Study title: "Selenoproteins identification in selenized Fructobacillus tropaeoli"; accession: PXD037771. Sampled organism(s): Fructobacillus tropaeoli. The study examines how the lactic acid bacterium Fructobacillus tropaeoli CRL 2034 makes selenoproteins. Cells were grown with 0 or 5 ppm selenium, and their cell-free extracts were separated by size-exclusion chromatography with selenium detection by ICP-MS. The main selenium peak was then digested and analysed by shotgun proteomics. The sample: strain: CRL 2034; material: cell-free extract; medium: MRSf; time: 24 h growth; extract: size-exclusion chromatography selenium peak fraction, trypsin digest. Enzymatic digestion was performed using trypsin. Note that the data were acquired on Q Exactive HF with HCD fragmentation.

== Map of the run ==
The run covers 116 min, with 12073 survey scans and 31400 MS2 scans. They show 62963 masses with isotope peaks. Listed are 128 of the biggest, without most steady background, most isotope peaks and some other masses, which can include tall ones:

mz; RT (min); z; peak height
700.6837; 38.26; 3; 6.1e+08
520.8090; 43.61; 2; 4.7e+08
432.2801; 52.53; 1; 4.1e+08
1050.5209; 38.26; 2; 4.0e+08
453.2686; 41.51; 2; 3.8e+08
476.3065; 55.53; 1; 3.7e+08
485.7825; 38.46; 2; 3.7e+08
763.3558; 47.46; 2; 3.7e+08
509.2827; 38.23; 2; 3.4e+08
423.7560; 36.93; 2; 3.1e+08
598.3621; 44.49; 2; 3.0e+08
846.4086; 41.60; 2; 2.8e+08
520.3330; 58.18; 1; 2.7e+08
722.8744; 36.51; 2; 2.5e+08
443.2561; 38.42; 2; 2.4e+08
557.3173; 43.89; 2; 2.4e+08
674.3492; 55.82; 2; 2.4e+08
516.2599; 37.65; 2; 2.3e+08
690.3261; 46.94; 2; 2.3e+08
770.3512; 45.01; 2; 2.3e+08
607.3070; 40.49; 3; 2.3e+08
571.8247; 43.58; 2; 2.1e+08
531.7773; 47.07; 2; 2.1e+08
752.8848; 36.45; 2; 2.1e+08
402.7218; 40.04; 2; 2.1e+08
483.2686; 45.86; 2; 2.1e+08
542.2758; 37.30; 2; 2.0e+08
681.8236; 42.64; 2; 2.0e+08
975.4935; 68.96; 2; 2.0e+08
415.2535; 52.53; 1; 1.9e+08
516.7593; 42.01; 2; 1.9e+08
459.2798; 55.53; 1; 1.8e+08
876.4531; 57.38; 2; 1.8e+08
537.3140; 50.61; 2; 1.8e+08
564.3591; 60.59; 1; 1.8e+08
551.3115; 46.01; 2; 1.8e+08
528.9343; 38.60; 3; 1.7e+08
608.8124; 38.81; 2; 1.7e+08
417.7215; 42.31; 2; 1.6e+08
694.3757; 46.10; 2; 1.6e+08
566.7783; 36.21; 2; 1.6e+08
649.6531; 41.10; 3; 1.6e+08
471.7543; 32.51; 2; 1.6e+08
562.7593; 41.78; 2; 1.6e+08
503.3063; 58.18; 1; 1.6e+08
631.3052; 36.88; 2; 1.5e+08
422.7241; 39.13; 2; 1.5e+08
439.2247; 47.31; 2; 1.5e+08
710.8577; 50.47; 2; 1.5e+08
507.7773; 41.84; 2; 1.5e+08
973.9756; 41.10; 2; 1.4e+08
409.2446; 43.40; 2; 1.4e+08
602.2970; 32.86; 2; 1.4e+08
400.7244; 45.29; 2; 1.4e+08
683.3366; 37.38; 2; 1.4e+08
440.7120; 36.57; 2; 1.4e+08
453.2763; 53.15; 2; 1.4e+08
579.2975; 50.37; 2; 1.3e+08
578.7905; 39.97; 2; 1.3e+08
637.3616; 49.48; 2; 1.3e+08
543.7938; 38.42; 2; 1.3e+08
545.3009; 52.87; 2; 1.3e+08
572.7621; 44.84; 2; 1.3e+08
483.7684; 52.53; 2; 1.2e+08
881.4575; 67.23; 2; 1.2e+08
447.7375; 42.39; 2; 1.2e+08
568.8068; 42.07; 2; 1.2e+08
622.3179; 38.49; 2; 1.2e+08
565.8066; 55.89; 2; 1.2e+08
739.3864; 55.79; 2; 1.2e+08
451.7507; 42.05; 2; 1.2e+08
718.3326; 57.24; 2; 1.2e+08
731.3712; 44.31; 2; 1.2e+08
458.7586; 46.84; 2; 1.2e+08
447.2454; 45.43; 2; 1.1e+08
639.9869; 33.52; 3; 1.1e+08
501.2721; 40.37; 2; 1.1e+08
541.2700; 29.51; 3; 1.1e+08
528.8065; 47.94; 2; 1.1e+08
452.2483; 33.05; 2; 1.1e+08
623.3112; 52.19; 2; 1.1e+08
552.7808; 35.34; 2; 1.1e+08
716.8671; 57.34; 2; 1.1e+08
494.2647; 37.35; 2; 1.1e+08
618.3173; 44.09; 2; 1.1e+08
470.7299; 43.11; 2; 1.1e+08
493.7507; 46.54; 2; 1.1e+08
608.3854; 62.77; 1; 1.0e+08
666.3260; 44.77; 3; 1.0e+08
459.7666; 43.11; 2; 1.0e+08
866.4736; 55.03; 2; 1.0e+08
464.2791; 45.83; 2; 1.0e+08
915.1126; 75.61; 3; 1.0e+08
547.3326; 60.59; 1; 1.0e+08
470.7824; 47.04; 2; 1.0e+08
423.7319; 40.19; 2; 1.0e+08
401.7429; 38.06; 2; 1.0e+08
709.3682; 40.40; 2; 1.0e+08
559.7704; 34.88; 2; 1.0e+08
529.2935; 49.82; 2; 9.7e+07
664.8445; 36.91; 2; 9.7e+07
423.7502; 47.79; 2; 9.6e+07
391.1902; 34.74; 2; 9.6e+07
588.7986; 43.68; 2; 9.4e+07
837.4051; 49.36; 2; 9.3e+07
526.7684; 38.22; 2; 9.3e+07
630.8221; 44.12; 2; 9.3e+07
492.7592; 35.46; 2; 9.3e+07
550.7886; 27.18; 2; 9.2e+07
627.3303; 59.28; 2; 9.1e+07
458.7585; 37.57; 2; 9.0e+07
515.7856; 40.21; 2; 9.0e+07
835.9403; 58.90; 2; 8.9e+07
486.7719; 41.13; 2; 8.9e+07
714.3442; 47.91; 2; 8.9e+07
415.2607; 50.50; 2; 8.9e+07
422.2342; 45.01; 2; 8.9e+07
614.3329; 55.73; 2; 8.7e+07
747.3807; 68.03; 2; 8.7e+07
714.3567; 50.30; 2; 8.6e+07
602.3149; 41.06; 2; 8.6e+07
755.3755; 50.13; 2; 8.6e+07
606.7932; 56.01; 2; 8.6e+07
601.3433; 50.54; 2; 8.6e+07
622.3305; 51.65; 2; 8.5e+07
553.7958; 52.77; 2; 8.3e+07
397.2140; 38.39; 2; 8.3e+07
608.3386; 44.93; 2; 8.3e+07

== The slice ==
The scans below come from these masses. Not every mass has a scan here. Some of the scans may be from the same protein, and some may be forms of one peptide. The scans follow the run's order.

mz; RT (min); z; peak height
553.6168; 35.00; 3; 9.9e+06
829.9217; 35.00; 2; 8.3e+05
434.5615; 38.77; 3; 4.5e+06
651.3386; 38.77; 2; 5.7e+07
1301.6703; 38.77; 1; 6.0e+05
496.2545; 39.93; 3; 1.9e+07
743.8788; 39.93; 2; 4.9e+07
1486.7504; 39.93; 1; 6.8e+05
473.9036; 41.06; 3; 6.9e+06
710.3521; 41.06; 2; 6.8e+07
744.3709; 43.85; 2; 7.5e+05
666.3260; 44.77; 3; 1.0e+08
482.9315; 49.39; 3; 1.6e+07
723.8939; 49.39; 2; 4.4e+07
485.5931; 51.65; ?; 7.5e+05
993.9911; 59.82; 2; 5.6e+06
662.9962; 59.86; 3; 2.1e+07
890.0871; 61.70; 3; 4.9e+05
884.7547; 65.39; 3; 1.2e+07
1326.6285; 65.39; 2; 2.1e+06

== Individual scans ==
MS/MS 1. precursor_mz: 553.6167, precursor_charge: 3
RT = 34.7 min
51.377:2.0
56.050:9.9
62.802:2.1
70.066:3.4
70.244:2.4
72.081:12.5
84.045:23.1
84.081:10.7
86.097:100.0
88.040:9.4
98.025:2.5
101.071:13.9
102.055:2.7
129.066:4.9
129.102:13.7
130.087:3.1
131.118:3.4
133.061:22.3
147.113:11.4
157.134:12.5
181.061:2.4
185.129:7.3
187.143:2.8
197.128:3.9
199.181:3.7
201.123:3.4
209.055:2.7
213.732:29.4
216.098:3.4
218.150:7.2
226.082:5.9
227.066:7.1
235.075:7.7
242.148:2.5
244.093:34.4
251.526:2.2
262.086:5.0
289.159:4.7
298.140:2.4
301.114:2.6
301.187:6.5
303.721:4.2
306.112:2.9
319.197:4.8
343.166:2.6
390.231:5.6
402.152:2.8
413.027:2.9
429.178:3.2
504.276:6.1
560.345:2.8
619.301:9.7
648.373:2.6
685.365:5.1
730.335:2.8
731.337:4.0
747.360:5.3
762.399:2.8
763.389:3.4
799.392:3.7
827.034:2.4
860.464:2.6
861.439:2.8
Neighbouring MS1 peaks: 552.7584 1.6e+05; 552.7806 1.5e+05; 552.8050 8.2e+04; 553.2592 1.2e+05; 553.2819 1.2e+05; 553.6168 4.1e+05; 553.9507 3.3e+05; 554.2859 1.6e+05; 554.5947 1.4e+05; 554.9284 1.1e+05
First choice: EKDNAQLLQDGQTAK [confident, 99%]
Source protein: Exopolysaccharide export protein/domain GumC/Wzc1 (GumC) (R53137_KAKDMLNK_00104, A0ABN9YNG7)
Fragment matches:
| m/z | ion |
|---|---|
| 147.113 | y1 |
| 218.150 | y2 |
| 319.197 | y3 |
| 504.276 | y5 |
| 619.301 | y6 |
| 747.360 | y7 |
| 799.392 | b7 |
| 129.102 | y1-H2O |
| 130.087 | y1-NH3 |
| 201.123 | y2-NH3 |
| 301.187 | y3-H2O |
| 730.335 | y7-NH3 |
| 102.055 | a1 |
| 301.114 | internal DNA |
| 84.045 | immonium E-H2O |
| 84.081 | immonium K-NH3 |
| 86.097 | immonium L/I |
| 88.040 | immonium D |
| 101.071 | immonium Q |

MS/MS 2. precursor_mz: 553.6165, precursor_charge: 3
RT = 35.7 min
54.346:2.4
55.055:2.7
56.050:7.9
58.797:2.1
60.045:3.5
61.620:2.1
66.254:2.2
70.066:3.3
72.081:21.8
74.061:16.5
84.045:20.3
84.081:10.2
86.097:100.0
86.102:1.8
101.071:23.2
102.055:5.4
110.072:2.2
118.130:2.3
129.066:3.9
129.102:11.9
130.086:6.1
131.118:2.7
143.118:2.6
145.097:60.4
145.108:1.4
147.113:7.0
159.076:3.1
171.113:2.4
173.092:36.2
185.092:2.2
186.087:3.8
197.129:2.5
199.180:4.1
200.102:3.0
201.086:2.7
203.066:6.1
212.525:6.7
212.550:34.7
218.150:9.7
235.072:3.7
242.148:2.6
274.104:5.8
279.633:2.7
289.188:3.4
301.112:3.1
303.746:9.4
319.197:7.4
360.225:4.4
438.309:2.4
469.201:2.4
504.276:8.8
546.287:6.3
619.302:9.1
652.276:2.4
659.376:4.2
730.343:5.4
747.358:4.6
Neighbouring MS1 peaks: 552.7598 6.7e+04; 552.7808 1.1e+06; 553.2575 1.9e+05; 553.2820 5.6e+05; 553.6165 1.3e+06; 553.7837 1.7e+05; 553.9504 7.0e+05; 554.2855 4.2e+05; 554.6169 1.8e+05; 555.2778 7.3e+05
Same precursor as scan 1. The peaks in common include that scan's y1, y2, y3, y5, y6 and y7.
First choice: EKDNAQLLQDGQTAK [confident, 99%]
Source protein: Exopolysaccharide export protein/domain GumC/Wzc1 (GumC) (R53137_KAKDMLNK_00104, A0ABN9YNG7)
Fragment matches:
| m/z | ion |
|---|---|
| 147.113 | y1 |
| 74.061 | y1 2+ |
| 218.150 | y2 |
| 319.197 | y3 |
| 504.276 | y5 |
| 619.302 | y6 |
| 747.358 | y7 |
| 279.633 | b5 2+ |
| 129.102 | y1-H2O |
| 130.086 | y1-NH3 |
| 730.343 | y7-NH3 |
| 469.201 | b4-H2O |
| 102.055 | a1 |
| 301.112 | internal DNA |
| 84.045 | immonium E-H2O |
| 84.081 | immonium K-NH3 |
| 86.097 | immonium L/I |
| 101.071 | immonium Q |
Probably co-isolated: TASDAIDAAAAK [z=2] - b2 173.092, y3 289.188, y4 360.225, y6 546.287, y7 659.376

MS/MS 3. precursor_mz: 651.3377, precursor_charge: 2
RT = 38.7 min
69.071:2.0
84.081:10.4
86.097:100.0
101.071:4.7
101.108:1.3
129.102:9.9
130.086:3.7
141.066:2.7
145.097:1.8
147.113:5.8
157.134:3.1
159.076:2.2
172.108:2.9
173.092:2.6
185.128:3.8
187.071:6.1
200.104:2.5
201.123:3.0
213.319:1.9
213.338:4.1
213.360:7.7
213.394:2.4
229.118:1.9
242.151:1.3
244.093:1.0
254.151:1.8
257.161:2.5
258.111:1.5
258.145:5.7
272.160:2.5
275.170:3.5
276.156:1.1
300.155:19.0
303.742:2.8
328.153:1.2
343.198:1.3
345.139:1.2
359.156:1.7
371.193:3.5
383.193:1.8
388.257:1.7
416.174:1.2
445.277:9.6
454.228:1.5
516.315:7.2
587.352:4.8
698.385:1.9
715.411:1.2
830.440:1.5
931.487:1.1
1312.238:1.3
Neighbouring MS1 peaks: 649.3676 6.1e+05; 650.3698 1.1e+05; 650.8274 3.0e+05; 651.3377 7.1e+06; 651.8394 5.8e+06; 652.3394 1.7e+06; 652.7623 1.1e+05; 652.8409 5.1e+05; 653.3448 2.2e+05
First choice: ADIATDQAAGLQK [confident, 99%]
Source protein: Exopolysaccharide export protein/domain GumC/Wzc1 (GumC) (R53137_KAKDMLNK_00104, A0ABN9YNG7)
Fragment matches:
| m/z | ion |
|---|---|
| 147.113 | y1 |
| 275.170 | y2 |
| 388.257 | y3 |
| 445.277 | y4 |
| 516.315 | y5 |
| 587.352 | y6 |
| 715.411 | y7 |
| 830.440 | y8 |
| 931.487 | y9 |
| 187.071 | b2 |
| 300.155 | b3 |
| 371.193 | b4 |
| 129.102 | y1-H2O |
| 130.086 | y1-NH3 |
| 257.161 | y2-H2O |
| 258.145 | y2-NH3 |
| 698.385 | y7-NH3 |
| 454.228 | b5-H2O |
| 159.076 | a2 |
| 272.160 | a3 |
| 343.198 | a4 |
| 145.097 | internal AT-CO |
| 157.134 | internal IA-CO |
| 172.108 | internal QA-CO |
| 173.092 | internal AT |
| 185.128 | internal IA |
| 200.104 | internal QA |
| 201.123 | internal DI-CO |
| 229.118 | internal DI |
| 242.151 | internal LQ |
| 244.093 | internal DQ |
| 345.139 | internal TDQ |
| 84.081 | immonium K-NH3 |
| 86.097 | immonium L/I |
| 101.071 | immonium Q |
| 101.108 | immonium K |

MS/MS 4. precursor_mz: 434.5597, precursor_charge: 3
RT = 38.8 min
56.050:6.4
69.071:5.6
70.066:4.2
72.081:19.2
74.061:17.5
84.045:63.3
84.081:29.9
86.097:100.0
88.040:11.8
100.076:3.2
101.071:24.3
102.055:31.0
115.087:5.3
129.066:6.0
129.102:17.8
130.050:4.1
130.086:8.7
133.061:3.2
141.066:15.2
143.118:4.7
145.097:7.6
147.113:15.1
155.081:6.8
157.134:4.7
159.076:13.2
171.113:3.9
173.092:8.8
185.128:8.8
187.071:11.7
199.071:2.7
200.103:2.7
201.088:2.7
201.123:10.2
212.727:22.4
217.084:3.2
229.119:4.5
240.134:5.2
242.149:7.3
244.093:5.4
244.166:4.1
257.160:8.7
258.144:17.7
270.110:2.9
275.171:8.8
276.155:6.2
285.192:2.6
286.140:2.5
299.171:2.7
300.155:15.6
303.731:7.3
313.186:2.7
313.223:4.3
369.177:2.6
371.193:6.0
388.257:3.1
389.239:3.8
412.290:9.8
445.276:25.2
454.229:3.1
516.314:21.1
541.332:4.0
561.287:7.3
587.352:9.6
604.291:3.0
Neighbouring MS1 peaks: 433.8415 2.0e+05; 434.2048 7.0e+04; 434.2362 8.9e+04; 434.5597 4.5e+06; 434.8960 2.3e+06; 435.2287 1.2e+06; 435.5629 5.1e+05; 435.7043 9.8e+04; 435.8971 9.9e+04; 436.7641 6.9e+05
Same neutral mass as scan 3, at another charge and at about the same time. Recurring here: scan 3's b3, b4, y1, y2, y3, y4, y5 and y6.
First choice: ADIATDQAAGLQK [confident, 99%]
Source protein: Exopolysaccharide export protein/domain GumC/Wzc1 (GumC) (R53137_KAKDMLNK_00104, A0ABN9YNG7)
Fragment matches:
| m/z | ion |
|---|---|
| 147.113 | y1 |
| 74.061 | y1 2+ |
| 275.171 | y2 |
| 388.257 | y3 |
| 445.276 | y4 |
| 516.314 | y5 |
| 587.352 | y6 |
| 187.071 | b2 |
| 300.155 | b3 |
| 371.193 | b4 |
| 129.102 | y1-H2O |
| 130.086 | y1-NH3 |
| 257.160 | y2-H2O |
| 258.144 | y2-NH3 |
| 454.229 | b5-H2O |
| 159.076 | a2 |
| 200.103 | internal AAG |
| 242.149 | internal AGL |
| 299.171 | internal GLQ |
| 313.186 | internal AAGL |
| 84.045 | immonium Q-NH3 |
| 84.081 | immonium K-NH3 |
| 86.097 | immonium L/I |
| 88.040 | immonium D |
| 101.071 | immonium Q |
Probably co-isolated: KALVEAEGDIEK [z=3] - y2 276.155, b3 313.223, y3 389.239, b4 412.290, b5 541.332, y5 561.287

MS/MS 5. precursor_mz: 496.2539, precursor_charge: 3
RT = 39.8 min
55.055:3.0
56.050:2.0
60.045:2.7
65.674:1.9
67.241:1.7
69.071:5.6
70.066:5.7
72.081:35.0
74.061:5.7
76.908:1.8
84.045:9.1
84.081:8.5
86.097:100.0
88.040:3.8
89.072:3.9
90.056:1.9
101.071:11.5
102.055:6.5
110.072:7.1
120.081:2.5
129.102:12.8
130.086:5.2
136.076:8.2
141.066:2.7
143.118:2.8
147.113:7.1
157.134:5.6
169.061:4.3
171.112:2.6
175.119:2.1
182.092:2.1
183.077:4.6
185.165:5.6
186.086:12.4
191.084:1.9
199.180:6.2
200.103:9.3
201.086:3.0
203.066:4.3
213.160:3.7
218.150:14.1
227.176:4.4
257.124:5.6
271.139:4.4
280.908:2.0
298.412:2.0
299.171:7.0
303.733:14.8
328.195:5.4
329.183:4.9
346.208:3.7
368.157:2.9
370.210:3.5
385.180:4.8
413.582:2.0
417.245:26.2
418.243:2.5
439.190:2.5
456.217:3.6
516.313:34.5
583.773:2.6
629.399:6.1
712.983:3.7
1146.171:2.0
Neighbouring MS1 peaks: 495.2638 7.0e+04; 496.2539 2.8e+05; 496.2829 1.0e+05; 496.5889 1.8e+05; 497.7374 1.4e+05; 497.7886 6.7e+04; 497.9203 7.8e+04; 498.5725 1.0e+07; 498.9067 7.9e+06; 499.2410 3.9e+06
First choice: ANAQAESDAIVAQAK [confident, 99%]
Source protein: Exopolysaccharide export protein/domain GumC/Wzc1 (GumC) (R53137_KAKDMLNK_00104, A0ABN9YNG7)
Fragment matches:
| m/z | ion |
|---|---|
| 147.113 | y1 |
| 74.061 | y1 2+ |
| 218.150 | y2 |
| 346.208 | y3 |
| 417.245 | y4 |
| 516.313 | y5 |
| 629.399 | y6 |
| 186.086 | b2 |
| 257.124 | b3 |
| 385.180 | b4 |
| 456.217 | b5 |
| 129.102 | y1-H2O |
| 130.086 | y1-NH3 |
| 328.195 | y3-H2O |
| 329.183 | y3-NH3 |
| 169.061 | b2-NH3 |
| 368.157 | b4-NH3 |
| 439.190 | b5-NH3 |
| 143.118 | internal VA-CO |
| 171.112 | internal VA |
| 183.077 | internal AE-H2O |
| 185.165 | internal IV-CO |
| 200.103 | internal AQ |
| 201.086 | internal AE |
| 203.066 | internal SD |
| 213.160 | internal IV |
| 271.139 | internal AQA |
| 299.171 | internal VAQ |
| 370.210 | internal VAQA |
| 60.045 | immonium S |
| 72.081 | immonium V |
| 84.045 | immonium E-H2O |
| 84.081 | immonium K-NH3 |
| 86.097 | immonium L/I |
| 88.040 | immonium D |
| 101.071 | immonium Q |
| 102.055 | immonium E |

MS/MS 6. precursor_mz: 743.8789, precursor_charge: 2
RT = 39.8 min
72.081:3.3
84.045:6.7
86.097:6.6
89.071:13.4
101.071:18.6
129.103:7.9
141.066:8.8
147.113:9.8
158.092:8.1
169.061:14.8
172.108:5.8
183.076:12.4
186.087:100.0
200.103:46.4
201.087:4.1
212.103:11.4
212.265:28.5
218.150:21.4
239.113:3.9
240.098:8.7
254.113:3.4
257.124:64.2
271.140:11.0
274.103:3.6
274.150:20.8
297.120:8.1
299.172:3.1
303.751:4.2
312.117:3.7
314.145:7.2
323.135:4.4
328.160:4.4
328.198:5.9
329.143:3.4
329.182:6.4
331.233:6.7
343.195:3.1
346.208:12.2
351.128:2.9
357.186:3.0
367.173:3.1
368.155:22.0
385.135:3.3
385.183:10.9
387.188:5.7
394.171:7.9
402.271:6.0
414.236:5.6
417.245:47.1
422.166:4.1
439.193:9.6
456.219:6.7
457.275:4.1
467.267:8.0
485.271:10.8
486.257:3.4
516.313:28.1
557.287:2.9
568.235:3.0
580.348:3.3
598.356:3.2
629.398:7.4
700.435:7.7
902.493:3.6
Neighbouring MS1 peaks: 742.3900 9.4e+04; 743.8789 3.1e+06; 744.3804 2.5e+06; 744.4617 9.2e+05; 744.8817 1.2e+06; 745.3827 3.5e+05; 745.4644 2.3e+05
The same neutral mass as scan 5, in a different charge state and at about the same time. Recurring here: scan 5's b4, b5, y1, y2, y3, y4, y5 and y6.
First choice: ANAQAESDAIVAQAK [confident, 99%]
Source protein: Exopolysaccharide export protein/domain GumC/Wzc1 (GumC) (R53137_KAKDMLNK_00104, A0ABN9YNG7)
Fragment matches:
| m/z | ion |
|---|---|
| 147.113 | y1 |
| 218.150 | y2 |
| 346.208 | y3 |
| 417.245 | y4 |
| 516.313 | y5 |
| 629.398 | y6 |
| 700.435 | y7 |
| 902.493 | y9 |
| 186.087 | b2 |
| 257.124 | b3 |
| 385.183 | b4 |
| 456.219 | b5 |
| 129.103 | y1-H2O |
| 328.198 | y3-H2O |
| 329.182 | y3-NH3 |
| 169.061 | b2-NH3 |
| 239.113 | b3-H2O |
| 240.098 | b3-NH3 |
| 367.173 | b4-H2O |
| 368.155 | b4-NH3 |
| 439.193 | b5-NH3 |
| 568.235 | b6-NH3 |
| 158.092 | a2 |
| 357.186 | a4 |
| 172.108 | internal AQ-CO |
| 183.076 | internal AE-H2O |
| 200.103 | internal AQ |
| 201.087 | internal AE |
| 271.140 | internal AQA |
| 274.103 | internal SDA |
| 299.172 | internal VAQ |
| 314.145 | internal NAQ |
| 329.143 | internal QAE |
| 387.188 | internal SDAI |
| 72.081 | immonium V |
| 84.045 | immonium E-H2O |
| 86.097 | immonium L/I |
| 101.071 | immonium Q |

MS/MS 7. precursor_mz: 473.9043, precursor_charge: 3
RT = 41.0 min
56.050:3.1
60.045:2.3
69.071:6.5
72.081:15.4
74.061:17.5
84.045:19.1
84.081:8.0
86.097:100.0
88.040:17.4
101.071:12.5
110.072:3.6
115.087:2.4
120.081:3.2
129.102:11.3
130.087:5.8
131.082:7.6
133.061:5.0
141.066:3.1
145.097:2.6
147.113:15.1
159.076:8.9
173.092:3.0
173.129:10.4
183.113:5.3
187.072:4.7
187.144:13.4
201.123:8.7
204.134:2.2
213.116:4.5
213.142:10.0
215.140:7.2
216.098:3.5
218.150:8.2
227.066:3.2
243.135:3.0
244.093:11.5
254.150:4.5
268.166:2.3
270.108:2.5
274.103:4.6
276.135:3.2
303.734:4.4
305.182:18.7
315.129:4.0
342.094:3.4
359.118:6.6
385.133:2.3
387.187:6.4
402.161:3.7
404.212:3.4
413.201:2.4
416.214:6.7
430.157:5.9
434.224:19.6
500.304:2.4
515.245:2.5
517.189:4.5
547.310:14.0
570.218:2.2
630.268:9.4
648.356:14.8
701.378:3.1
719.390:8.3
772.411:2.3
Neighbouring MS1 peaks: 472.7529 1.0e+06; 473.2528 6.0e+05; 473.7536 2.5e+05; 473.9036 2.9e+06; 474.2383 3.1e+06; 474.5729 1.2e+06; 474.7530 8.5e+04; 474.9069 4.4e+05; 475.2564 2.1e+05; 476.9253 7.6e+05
First choice: ISADQDAATLESAK [confident, 99%]
Source protein: Exopolysaccharide export protein/domain GumC/Wzc1 (GumC) (R53137_KAKDMLNK_00104, A0ABN9YNG7)
Fragment matches:
| m/z | ion |
|---|---|
| 147.113 | y1 |
| 74.061 | y1 2+ |
| 218.150 | y2 |
| 305.182 | y3 |
| 434.224 | y4 |
| 547.310 | y5 |
| 648.356 | y6 |
| 719.390 | y7 |
| 201.123 | b2 |
| 387.187 | b4 |
| 515.245 | b5 |
| 630.268 | b6 |
| 129.102 | y1-H2O |
| 130.087 | y1-NH3 |
| 416.214 | y4-H2O |
| 701.378 | y7-H2O |
| 183.113 | b2-H2O |
| 254.150 | b3-H2O |
| 173.129 | a2 |
| 131.082 | internal SA-CO |
| 141.066 | internal SA-H2O |
| 145.097 | internal AT-CO |
| 159.076 | internal SA |
| 173.092 | internal AT |
| 187.072 | internal AD |
| 187.144 | internal TL-CO |
| 215.140 | internal TL |
| 216.098 | internal DQ-CO |
| 243.135 | internal LE |
| 244.093 | internal DQ |
| 274.103 | internal SAD |
| 315.129 | internal ADQ |
| 359.118 | internal DQD |
| 402.161 | internal SADQ |
| 430.157 | internal ADQD |
| 60.045 | immonium S |
| 84.045 | immonium E-H2O |
| 84.081 | immonium K-NH3 |
| 86.097 | immonium L/I |
| 88.040 | immonium D |
| 101.071 | immonium Q |

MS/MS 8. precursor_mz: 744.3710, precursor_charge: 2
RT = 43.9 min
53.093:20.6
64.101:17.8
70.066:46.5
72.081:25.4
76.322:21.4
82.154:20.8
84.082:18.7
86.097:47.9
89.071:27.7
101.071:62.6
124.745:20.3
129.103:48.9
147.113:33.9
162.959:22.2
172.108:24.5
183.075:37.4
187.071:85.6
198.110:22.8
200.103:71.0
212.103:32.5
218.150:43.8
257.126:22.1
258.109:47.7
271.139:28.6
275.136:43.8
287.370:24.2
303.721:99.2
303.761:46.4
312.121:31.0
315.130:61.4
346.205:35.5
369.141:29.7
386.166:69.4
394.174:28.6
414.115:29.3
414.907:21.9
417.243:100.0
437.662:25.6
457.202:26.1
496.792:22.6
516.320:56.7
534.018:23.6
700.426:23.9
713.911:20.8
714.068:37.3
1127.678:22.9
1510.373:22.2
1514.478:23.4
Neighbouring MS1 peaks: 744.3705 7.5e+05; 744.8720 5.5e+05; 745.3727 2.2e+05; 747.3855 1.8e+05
Against scan 6, this peptide measures about 0.98 Da heavier. Shared peaks include that scan's y1, y2, y3, y4, y5 and y7. Moved by the same mass: scan 6's b2 to 187.071, b3 to 258.109, b4 to 386.166, b5 to 457.202.
First choice: AN(+0.98)AQAESDAIVAQAK [confident, 98%]
Source protein: Exopolysaccharide export protein/domain GumC/Wzc1 (GumC) (R53137_KAKDMLNK_00104, A0ABN9YNG7)
Fragment matches:
| m/z | ion |
|---|---|
| 147.113 | y1 |
| 218.150 | y2 |
| 346.205 | y3 |
| 417.243 | y4 |
| 516.320 | y5 |
| 700.426 | y7 |
| 187.071 | b2 |
| 258.109 | b3 |
| 386.166 | b4 |
| 457.202 | b5 |
| 129.103 | y1-H2O |
| 369.141 | b4-NH3 |
| 271.139 | internal AQA |
| 315.130 | internal N(+0.98)AQ |
| 72.081 | immonium V |
| 84.082 | immonium K-NH3 |
| 86.097 | immonium L/I |
| 101.071 | immonium Q |

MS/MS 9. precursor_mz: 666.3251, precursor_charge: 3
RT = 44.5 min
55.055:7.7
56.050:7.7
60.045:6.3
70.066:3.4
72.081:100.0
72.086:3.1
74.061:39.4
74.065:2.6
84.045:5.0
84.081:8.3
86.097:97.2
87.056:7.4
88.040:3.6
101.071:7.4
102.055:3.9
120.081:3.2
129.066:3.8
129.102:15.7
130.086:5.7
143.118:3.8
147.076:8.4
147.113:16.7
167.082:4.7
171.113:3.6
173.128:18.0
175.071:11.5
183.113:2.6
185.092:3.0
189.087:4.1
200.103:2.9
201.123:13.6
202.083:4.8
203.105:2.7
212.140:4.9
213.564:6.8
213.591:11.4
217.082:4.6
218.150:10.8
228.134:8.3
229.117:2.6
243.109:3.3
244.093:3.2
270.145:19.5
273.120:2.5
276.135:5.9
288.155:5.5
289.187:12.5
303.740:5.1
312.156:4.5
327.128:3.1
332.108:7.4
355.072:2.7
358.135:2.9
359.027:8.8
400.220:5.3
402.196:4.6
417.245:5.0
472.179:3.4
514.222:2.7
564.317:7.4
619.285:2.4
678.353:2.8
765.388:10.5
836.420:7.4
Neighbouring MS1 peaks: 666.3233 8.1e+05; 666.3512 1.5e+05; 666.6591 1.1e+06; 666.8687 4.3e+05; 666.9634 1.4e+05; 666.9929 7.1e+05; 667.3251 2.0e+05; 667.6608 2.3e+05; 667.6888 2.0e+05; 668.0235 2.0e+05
First choice: SSINGGQDTTTVASNFQAAK [confident, 99%]
Source protein: Exopolysaccharide export protein/domain GumC/Wzc1 (GumC) (R53137_KAKDMLNK_00104, A0ABN9YNG7)
Fragment matches:
| m/z | ion |
|---|---|
| 147.113 | y1 |
| 74.061 | y1 2+ |
| 218.150 | y2 |
| 289.187 | y3 |
| 417.245 | y4 |
| 564.317 | y5 |
| 678.353 | y6 |
| 765.388 | y7 |
| 836.420 | y8 |
| 175.071 | b2 |
| 288.155 | b3 |
| 402.196 | b4 |
| 129.102 | y1-H2O |
| 130.086 | y1-NH3 |
| 201.123 | y2-NH3 |
| 400.220 | y4-NH3 |
| 270.145 | b3-H2O |
| 60.045 | a1 |
| 147.076 | a2 |
| 143.118 | internal VA-CO |
| 171.113 | internal VA |
| 185.092 | internal TT-H2O |
| 189.087 | internal DT-CO |
| 200.103 | internal QA |
| 202.083 | internal SN |
| 203.105 | internal TT |
| 217.082 | internal DT |
| 228.134 | internal IN |
| 243.109 | internal GGQ |
| 244.093 | internal QD |
| 273.120 | internal ASN |
| 276.135 | internal FQ |
| 358.135 | internal GGQD |
| 72.081 | immonium V |
| 84.045 | immonium Q-NH3 |
| 84.081 | immonium K-NH3 |
| 86.097 | immonium L/I |
| 87.056 | immonium N |
| 88.040 | immonium D |
| 101.071 | immonium Q |
| 120.081 | immonium F |

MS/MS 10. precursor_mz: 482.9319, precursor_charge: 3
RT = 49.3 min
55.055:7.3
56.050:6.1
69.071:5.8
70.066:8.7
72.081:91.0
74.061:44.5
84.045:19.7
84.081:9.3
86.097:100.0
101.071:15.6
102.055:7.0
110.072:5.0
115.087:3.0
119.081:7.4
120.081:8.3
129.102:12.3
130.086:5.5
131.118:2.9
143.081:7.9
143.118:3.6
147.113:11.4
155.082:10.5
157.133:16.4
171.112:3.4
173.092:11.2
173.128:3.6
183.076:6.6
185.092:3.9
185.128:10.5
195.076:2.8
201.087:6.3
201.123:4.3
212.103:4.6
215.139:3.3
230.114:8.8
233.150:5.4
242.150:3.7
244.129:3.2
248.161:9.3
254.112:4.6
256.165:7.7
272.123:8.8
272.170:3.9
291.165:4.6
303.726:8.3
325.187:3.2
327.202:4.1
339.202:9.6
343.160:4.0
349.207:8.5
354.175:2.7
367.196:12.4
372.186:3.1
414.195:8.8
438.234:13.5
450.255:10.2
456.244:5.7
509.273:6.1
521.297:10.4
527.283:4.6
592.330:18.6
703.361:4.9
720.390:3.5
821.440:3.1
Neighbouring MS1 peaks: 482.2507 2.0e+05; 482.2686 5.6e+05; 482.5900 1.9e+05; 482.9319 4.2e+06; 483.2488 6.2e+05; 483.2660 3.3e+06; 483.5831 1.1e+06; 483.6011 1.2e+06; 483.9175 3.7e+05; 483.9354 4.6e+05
First choice: EAAIAAVTQAATTTK [confident, 99%]
Source protein: Exopolysaccharide export protein/domain GumC/Wzc1 (GumC) (R53137_KAKDMLNK_00104, A0ABN9YNG7)
Fragment matches:
| m/z | ion |
|---|---|
| 147.113 | y1 |
| 74.061 | y1 2+ |
| 248.161 | y2 |
| 349.207 | y3 |
| 450.255 | y4 |
| 521.297 | y5 |
| 592.330 | y6 |
| 720.390 | y7 |
| 821.440 | y8 |
| 201.087 | b2 |
| 272.123 | b3 |
| 456.244 | b5 |
| 527.283 | b6 |
| 129.102 | y1-H2O |
| 130.086 | y1-NH3 |
| 703.361 | y7-NH3 |
| 183.076 | b2-H2O |
| 254.112 | b3-H2O |
| 367.196 | b4-H2O |
| 438.234 | b5-H2O |
| 509.273 | b6-H2O |
| 102.055 | a1 |
| 173.092 | a2 |
| 244.129 | a3 |
| 115.087 | internal AA-CO |
| 143.081 | internal AA |
| 143.118 | internal AV-CO |
| 157.133 | internal AI-CO |
| 171.112 | internal AV |
| 173.128 | internal VT-CO |
| 185.128 | internal AI |
| 201.123 | internal VT |
| 212.103 | internal TQ-H2O |
| 230.114 | internal TQ |
| 242.150 | internal AAV |
| 256.165 | internal AAI |
| 327.202 | internal AAIA |
| 372.186 | internal TQAA |
| 72.081 | immonium V |
| 84.045 | immonium E-H2O |
| 84.081 | immonium K-NH3 |
| 86.097 | immonium L/I |
| 101.071 | immonium Q |

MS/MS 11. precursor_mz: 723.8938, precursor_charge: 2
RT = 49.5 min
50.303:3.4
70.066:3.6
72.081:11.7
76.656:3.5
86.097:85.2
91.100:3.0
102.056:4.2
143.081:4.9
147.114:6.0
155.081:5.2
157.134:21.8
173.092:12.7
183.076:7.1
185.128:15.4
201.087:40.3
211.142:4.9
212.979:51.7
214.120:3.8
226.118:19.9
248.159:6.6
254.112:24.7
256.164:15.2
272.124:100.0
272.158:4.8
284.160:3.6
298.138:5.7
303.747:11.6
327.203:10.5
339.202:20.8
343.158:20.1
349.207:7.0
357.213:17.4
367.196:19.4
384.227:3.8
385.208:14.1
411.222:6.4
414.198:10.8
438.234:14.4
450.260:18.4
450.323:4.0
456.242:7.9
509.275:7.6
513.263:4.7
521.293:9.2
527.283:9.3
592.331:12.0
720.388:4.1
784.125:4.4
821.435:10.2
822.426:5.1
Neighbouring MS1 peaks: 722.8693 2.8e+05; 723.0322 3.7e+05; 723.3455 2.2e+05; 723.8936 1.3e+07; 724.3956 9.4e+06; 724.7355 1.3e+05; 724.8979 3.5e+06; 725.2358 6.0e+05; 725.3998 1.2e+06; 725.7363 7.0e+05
Same neutral mass as scan 10, in a different charge state and at about the same time. Recurring here: scan 10's y1, y2, y3, y4, y5, y6, y7 and y8.
First choice: EAAIAAVTQAATTTK [confident, 99%]
Source protein: Exopolysaccharide export protein/domain GumC/Wzc1 (GumC) (R53137_KAKDMLNK_00104, A0ABN9YNG7)
Fragment matches:
| m/z | ion |
|---|---|
| 147.114 | y1 |
| 248.159 | y2 |
| 349.207 | y3 |
| 450.260 | y4 |
| 521.293 | y5 |
| 592.331 | y6 |
| 720.388 | y7 |
| 821.435 | y8 |
| 411.222 | y8 2+ |
| 201.087 | b2 |
| 272.124 | b3 |
| 385.208 | b4 |
| 456.242 | b5 |
| 527.283 | b6 |
| 183.076 | b2-H2O |
| 254.112 | b3-H2O |
| 367.196 | b4-H2O |
| 438.234 | b5-H2O |
| 509.275 | b6-H2O |
| 102.056 | a1 |
| 173.092 | a2 |
| 357.213 | a4 |
| 143.081 | internal AA |
| 157.134 | internal AI-CO |
| 185.128 | internal AI |
| 256.164 | internal AAI |
| 272.158 | internal AVT |
| 327.203 | internal AAIA |
| 72.081 | immonium V |
| 86.097 | immonium L/I |

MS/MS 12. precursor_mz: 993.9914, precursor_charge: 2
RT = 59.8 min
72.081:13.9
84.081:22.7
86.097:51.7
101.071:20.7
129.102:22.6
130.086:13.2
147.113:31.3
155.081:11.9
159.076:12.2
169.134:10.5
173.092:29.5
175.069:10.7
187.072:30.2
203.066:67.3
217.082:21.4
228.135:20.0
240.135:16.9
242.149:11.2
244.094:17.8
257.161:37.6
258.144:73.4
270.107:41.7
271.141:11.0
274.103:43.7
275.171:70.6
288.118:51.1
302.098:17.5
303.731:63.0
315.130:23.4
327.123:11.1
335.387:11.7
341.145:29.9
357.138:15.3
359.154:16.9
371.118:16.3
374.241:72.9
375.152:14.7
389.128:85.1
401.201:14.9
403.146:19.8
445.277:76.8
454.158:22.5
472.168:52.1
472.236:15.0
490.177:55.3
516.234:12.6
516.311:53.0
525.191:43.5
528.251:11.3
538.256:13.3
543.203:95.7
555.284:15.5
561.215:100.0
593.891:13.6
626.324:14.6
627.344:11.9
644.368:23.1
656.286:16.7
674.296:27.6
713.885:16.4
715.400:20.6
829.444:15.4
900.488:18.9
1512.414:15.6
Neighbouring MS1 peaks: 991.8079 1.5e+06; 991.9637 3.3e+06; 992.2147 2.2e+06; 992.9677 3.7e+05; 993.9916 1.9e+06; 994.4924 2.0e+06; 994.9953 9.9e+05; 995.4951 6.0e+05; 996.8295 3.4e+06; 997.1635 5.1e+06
First choice: SDADTAIDQAVANAQAAVQK [confident, 99%]
Source protein: Exopolysaccharide export protein/domain GumC/Wzc1 (GumC) (R53137_KAKDMLNK_00104, A0ABN9YNG7)
Fragment matches:
| m/z | ion |
|---|---|
| 147.113 | y1 |
| 275.171 | y2 |
| 374.241 | y3 |
| 445.277 | y4 |
| 516.311 | y5 |
| 644.368 | y6 |
| 715.400 | y7 |
| 829.444 | y8 |
| 900.488 | y9 |
| 713.885 | y14 2+ |
| 203.066 | b2 |
| 274.103 | b3 |
| 389.128 | b4 |
| 490.177 | b5 |
| 561.215 | b6 |
| 674.296 | b7 |
| 129.102 | y1-H2O |
| 130.086 | y1-NH3 |
| 257.161 | y2-H2O |
| 258.144 | y2-NH3 |
| 627.344 | y6-NH3 |
| 371.118 | b4-H2O |
| 472.168 | b5-H2O |
| 543.203 | b6-H2O |
| 656.286 | b7-H2O |
| 175.069 | a2 |
| 155.081 | internal TA-H2O |
| 159.076 | internal DA-CO |
| 173.092 | internal TA |
| 187.072 | internal DA |
| 217.082 | internal DT |
| 228.135 | internal VQ |
| 242.149 | internal AVA |
| 244.094 | internal DQ |
| 270.107 | internal ADT-H2O |
| 271.141 | internal AQA |
| 288.118 | internal ADT |
| 302.098 | internal DAD |
| 315.130 | internal DQA |
| 359.154 | internal ADTA |
| 401.201 | internal DTAI |
| 403.146 | internal DADT |
| 72.081 | immonium V |
| 84.081 | immonium K-NH3 |
| 86.097 | immonium L/I |
| 101.071 | immonium Q |

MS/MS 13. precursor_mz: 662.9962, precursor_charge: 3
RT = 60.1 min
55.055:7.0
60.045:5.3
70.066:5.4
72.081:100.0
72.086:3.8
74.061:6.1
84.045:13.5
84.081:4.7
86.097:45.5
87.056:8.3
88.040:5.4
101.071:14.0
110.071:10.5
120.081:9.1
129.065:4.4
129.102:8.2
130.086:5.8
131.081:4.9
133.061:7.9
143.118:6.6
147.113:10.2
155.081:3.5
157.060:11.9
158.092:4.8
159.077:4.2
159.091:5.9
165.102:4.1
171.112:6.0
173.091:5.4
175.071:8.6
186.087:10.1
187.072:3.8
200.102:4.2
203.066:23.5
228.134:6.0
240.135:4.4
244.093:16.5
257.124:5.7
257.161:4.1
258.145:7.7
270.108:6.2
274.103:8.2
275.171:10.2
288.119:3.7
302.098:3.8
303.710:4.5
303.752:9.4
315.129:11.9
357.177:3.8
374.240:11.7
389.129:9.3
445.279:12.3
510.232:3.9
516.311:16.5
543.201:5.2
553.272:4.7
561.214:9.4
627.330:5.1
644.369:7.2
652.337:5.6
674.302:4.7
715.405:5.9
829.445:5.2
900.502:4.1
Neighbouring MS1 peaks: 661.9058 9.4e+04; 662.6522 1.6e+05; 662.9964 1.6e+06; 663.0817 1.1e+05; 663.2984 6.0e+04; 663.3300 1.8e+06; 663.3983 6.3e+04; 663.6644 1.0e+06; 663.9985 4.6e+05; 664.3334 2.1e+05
Same neutral mass as scan 12, at another charge and at about the same time. Recurring here: that scan's y2, y3, y4, y5, y6, y7, y8 and y9.
First choice: SDADTAIDQAVANAQAAVQK [confident, 99%]
Source protein: Exopolysaccharide export protein/domain GumC/Wzc1 (GumC) (R53137_KAKDMLNK_00104, A0ABN9YNG7)
Fragment matches:
| m/z | ion |
|---|---|
| 147.113 | y1 |
| 74.061 | y1 2+ |
| 275.171 | y2 |
| 374.240 | y3 |
| 445.279 | y4 |
| 516.311 | y5 |
| 644.369 | y6 |
| 715.405 | y7 |
| 829.445 | y8 |
| 900.502 | y9 |
| 203.066 | b2 |
| 274.103 | b3 |
| 389.129 | b4 |
| 561.214 | b6 |
| 674.302 | b7 |
| 129.102 | y1-H2O |
| 130.086 | y1-NH3 |
| 257.161 | y2-H2O |
| 258.145 | y2-NH3 |
| 543.201 | b6-H2O |
| 60.045 | a1 |
| 175.071 | a2 |
| 143.118 | internal AV-CO |
| 155.081 | internal TA-H2O |
| 158.092 | internal AN-CO |
| 159.077 | internal DA-CO |
| 171.112 | internal AV |
| 173.091 | internal TA |
| 186.087 | internal AN |
| 187.072 | internal DA |
| 200.102 | internal QA |
| 228.134 | internal VQ |
| 244.093 | internal DQ |
| 257.124 | internal ANA |
| 270.108 | internal ADT-H2O |
| 288.119 | internal ADT |
| 302.098 | internal DAD |
| 315.129 | internal DQA |
| 357.177 | internal IDQ |
| 72.081 | immonium V |
| 84.045 | immonium Q-NH3 |
| 84.081 | immonium K-NH3 |
| 86.097 | immonium L/I |
| 87.056 | immonium N |
| 88.040 | immonium D |
| 101.071 | immonium Q |

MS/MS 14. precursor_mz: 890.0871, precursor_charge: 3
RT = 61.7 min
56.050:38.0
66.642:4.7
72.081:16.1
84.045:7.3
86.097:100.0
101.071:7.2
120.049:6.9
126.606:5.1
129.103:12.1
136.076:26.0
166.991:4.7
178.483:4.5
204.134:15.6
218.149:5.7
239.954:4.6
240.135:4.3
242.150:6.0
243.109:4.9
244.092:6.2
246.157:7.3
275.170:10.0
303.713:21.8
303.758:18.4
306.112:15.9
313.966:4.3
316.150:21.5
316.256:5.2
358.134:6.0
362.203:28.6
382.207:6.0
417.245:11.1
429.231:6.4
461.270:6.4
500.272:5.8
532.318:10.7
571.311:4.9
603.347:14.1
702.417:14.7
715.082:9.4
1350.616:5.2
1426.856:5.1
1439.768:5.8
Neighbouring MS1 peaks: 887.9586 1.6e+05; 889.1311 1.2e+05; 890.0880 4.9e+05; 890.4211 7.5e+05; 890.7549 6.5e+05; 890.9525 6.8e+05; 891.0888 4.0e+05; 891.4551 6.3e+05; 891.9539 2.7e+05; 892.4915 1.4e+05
First choice: TGM(+15.99)PDLSDDQISGYDNQIVAAVSAGK [probable, 90%]
Source protein: Exopolysaccharide export protein/domain GumC/Wzc1 (GumC) (R53137_KAKDMLNK_00104, A0ABN9YNG7)
Fragment matches:
| m/z | ion |
|---|---|
| 204.134 | y2 |
| 275.170 | y3 |
| 362.203 | y4 |
| 461.270 | y5 |
| 532.318 | y6 |
| 603.347 | y7 |
| 702.417 | y8 |
| 306.112 | b3 |
| 129.103 | y1-H2O |
| 242.150 | internal QI |
| 243.109 | internal NQ |
| 244.092 | internal DQ |
| 358.134 | internal DNQ |
| 72.081 | immonium V |
| 84.045 | immonium Q-NH3 |
| 86.097 | immonium L/I |
| 101.071 | immonium Q |
| 136.076 | immonium Y |
Probably co-isolated: SDLLAAYSDSDLIAQAK [z=2] - y2 218.149, b3 316.150, y4 417.245, b5 500.272, b6 571.311

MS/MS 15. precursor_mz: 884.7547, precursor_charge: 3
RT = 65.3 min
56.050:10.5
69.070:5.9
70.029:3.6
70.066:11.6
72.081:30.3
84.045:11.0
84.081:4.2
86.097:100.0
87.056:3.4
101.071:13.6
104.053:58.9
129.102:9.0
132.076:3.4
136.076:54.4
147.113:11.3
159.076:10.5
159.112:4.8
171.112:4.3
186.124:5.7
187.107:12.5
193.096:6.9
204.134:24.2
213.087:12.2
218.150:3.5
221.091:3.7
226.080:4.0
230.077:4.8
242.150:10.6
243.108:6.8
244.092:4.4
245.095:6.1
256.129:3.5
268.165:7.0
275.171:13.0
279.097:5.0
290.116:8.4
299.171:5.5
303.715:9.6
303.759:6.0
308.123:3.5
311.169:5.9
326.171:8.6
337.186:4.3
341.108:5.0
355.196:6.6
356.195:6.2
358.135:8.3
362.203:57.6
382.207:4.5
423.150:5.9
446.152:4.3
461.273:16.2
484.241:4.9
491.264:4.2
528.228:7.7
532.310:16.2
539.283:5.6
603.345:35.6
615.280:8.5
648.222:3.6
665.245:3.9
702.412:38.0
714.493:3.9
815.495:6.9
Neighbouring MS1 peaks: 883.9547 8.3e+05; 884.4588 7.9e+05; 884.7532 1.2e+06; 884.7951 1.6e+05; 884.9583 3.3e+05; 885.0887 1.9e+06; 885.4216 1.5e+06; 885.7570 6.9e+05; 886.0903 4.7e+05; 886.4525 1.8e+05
Against scan 14, the neutral mass is about 16.00 Da lighter. The peaks in common include that scan's y2, y3, y4, y5, y6, y7 and y8. Moved by the same mass: scan 14's b3 to 290.116.
First choice: TGMPDLSDDQISGYDNQIVAAVSAGK [probable, 90%]
Source protein: Exopolysaccharide export protein/domain GumC/Wzc1 (GumC) (R53137_KAKDMLNK_00104, A0ABN9YNG7)
Fragment matches:
| m/z | ion |
|---|---|
| 147.113 | y1 |
| 204.134 | y2 |
| 275.171 | y3 |
| 362.203 | y4 |
| 461.273 | y5 |
| 532.310 | y6 |
| 603.345 | y7 |
| 702.412 | y8 |
| 815.495 | y9 |
| 159.076 | b2 |
| 290.116 | b3 |
| 615.280 | b6 |
| 129.102 | y1-H2O |
| 186.124 | y2-H2O |
| 187.107 | y2-NH3 |
| 171.112 | internal VA |
| 193.096 | internal GY-CO |
| 213.087 | internal PD |
| 221.091 | internal GY |
| 230.077 | internal DN |
| 242.150 | internal QI |
| 243.108 | internal NQ |
| 244.092 | internal DQ |
| 279.097 | internal YD |
| 308.123 | internal SGY |
| 326.171 | internal PDL |
| 356.195 | internal NQI |
| 358.135 | internal DNQ |
| 423.150 | internal SGYD |
| 446.152 | internal SDDQ |
| 528.228 | internal PDLSD |
| 70.066 | immonium P |
| 72.081 | immonium V |
| 84.045 | immonium Q-NH3 |
| 84.081 | immonium K-NH3 |
| 86.097 | immonium L/I |
| 87.056 | immonium N |
| 101.071 | immonium Q |
| 104.053 | immonium M |
| 136.076 | immonium Y |

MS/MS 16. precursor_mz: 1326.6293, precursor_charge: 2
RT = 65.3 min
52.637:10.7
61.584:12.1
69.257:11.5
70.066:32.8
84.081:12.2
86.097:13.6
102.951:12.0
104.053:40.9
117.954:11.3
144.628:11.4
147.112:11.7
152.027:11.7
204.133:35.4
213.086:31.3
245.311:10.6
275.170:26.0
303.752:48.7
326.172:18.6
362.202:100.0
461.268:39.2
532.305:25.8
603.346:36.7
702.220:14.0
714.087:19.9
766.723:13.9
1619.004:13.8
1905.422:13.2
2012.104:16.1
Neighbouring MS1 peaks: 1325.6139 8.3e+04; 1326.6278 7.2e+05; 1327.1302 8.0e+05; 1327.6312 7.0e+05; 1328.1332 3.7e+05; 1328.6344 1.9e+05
The same neutral mass as scan 15, at another charge and at about the same time. Recurring here: that scan's y1, y2, y3, y4, y5, y6 and y7.
First choice: TGMPDLSDDQISGYDNQIVAAVSAGK [probable, 90%]
Source protein: Exopolysaccharide export protein/domain GumC/Wzc1 (GumC) (R53137_KAKDMLNK_00104, A0ABN9YNG7)
Fragment matches:
| m/z | ion |
|---|---|
| 147.112 | y1 |
| 204.133 | y2 |
| 275.170 | y3 |
| 362.202 | y4 |
| 461.268 | y5 |
| 532.305 | y6 |
| 603.346 | y7 |
| 213.086 | internal PD |
| 326.172 | internal PDL |
| 70.066 | immonium P |
| 84.081 | immonium K-NH3 |
| 86.097 | immonium L/I |
| 104.053 | immonium M |

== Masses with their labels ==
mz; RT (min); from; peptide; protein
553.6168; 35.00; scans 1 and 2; EKDNAQLLQDGQTAK; Exopolysaccharide export protein/domain GumC/Wzc1 (GumC) (A0ABN9YNG7)
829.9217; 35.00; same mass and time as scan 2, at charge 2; EKDNAQLLQDGQTAK; Exopolysaccharide export protein/domain GumC/Wzc1 (GumC) (A0ABN9YNG7)
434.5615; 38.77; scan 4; ADIATDQAAGLQK; Exopolysaccharide export protein/domain GumC/Wzc1 (GumC) (A0ABN9YNG7)
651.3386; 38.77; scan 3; ADIATDQAAGLQK; Exopolysaccharide export protein/domain GumC/Wzc1 (GumC) (A0ABN9YNG7)
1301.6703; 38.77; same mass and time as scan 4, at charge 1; ADIATDQAAGLQK; Exopolysaccharide export protein/domain GumC/Wzc1 (GumC) (A0ABN9YNG7)
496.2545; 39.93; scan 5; ANAQAESDAIVAQAK; Exopolysaccharide export protein/domain GumC/Wzc1 (GumC) (A0ABN9YNG7)
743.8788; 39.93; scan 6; ANAQAESDAIVAQAK; Exopolysaccharide export protein/domain GumC/Wzc1 (GumC) (A0ABN9YNG7)
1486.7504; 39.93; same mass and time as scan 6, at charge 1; ANAQAESDAIVAQAK; Exopolysaccharide export protein/domain GumC/Wzc1 (GumC) (A0ABN9YNG7)
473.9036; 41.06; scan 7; ISADQDAATLESAK; Exopolysaccharide export protein/domain GumC/Wzc1 (GumC) (A0ABN9YNG7)
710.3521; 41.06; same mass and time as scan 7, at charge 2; ISADQDAATLESAK; Exopolysaccharide export protein/domain GumC/Wzc1 (GumC) (A0ABN9YNG7)
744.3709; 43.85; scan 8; AN(+0.98)AQAESDAIVAQAK; Exopolysaccharide export protein/domain GumC/Wzc1 (GumC) (A0ABN9YNG7)
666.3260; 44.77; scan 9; SSINGGQDTTTVASNFQAAK; Exopolysaccharide export protein/domain GumC/Wzc1 (GumC) (A0ABN9YNG7)
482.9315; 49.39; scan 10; EAAIAAVTQAATTTK; Exopolysaccharide export protein/domain GumC/Wzc1 (GumC) (A0ABN9YNG7)
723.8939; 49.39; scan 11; EAAIAAVTQAATTTK; Exopolysaccharide export protein/domain GumC/Wzc1 (GumC) (A0ABN9YNG7)
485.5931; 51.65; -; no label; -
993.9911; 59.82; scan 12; SDADTAIDQAVANAQAAVQK; Exopolysaccharide export protein/domain GumC/Wzc1 (GumC) (A0ABN9YNG7)
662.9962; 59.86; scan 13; SDADTAIDQAVANAQAAVQK; Exopolysaccharide export protein/domain GumC/Wzc1 (GumC) (A0ABN9YNG7)
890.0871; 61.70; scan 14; TGM(+15.99)PDLSDDQISGYDNQIVAAVSAGK; Exopolysaccharide export protein/domain GumC/Wzc1 (GumC) (A0ABN9YNG7)
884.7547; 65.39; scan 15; TGMPDLSDDQISGYDNQIVAAVSAGK; Exopolysaccharide export protein/domain GumC/Wzc1 (GumC) (A0ABN9YNG7)
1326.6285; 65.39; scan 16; TGMPDLSDDQISGYDNQIVAAVSAGK; Exopolysaccharide export protein/domain GumC/Wzc1 (GumC) (A0ABN9YNG7)

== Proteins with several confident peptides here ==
- Scans 1, 2, 3, 4, 5, 6, 7, 8, 9, 10, 11, 12, 13, 14, 15 and 16: 8 peptides of Exopolysaccharide export protein/domain GumC/Wzc1 (GumC) (R53137_KAKDMLNK_00104, A0ABN9YNG7). These scans cover residues 1298-1343, 1351-1385, 1417-1458 and 1525-1539 of its 5165 residues.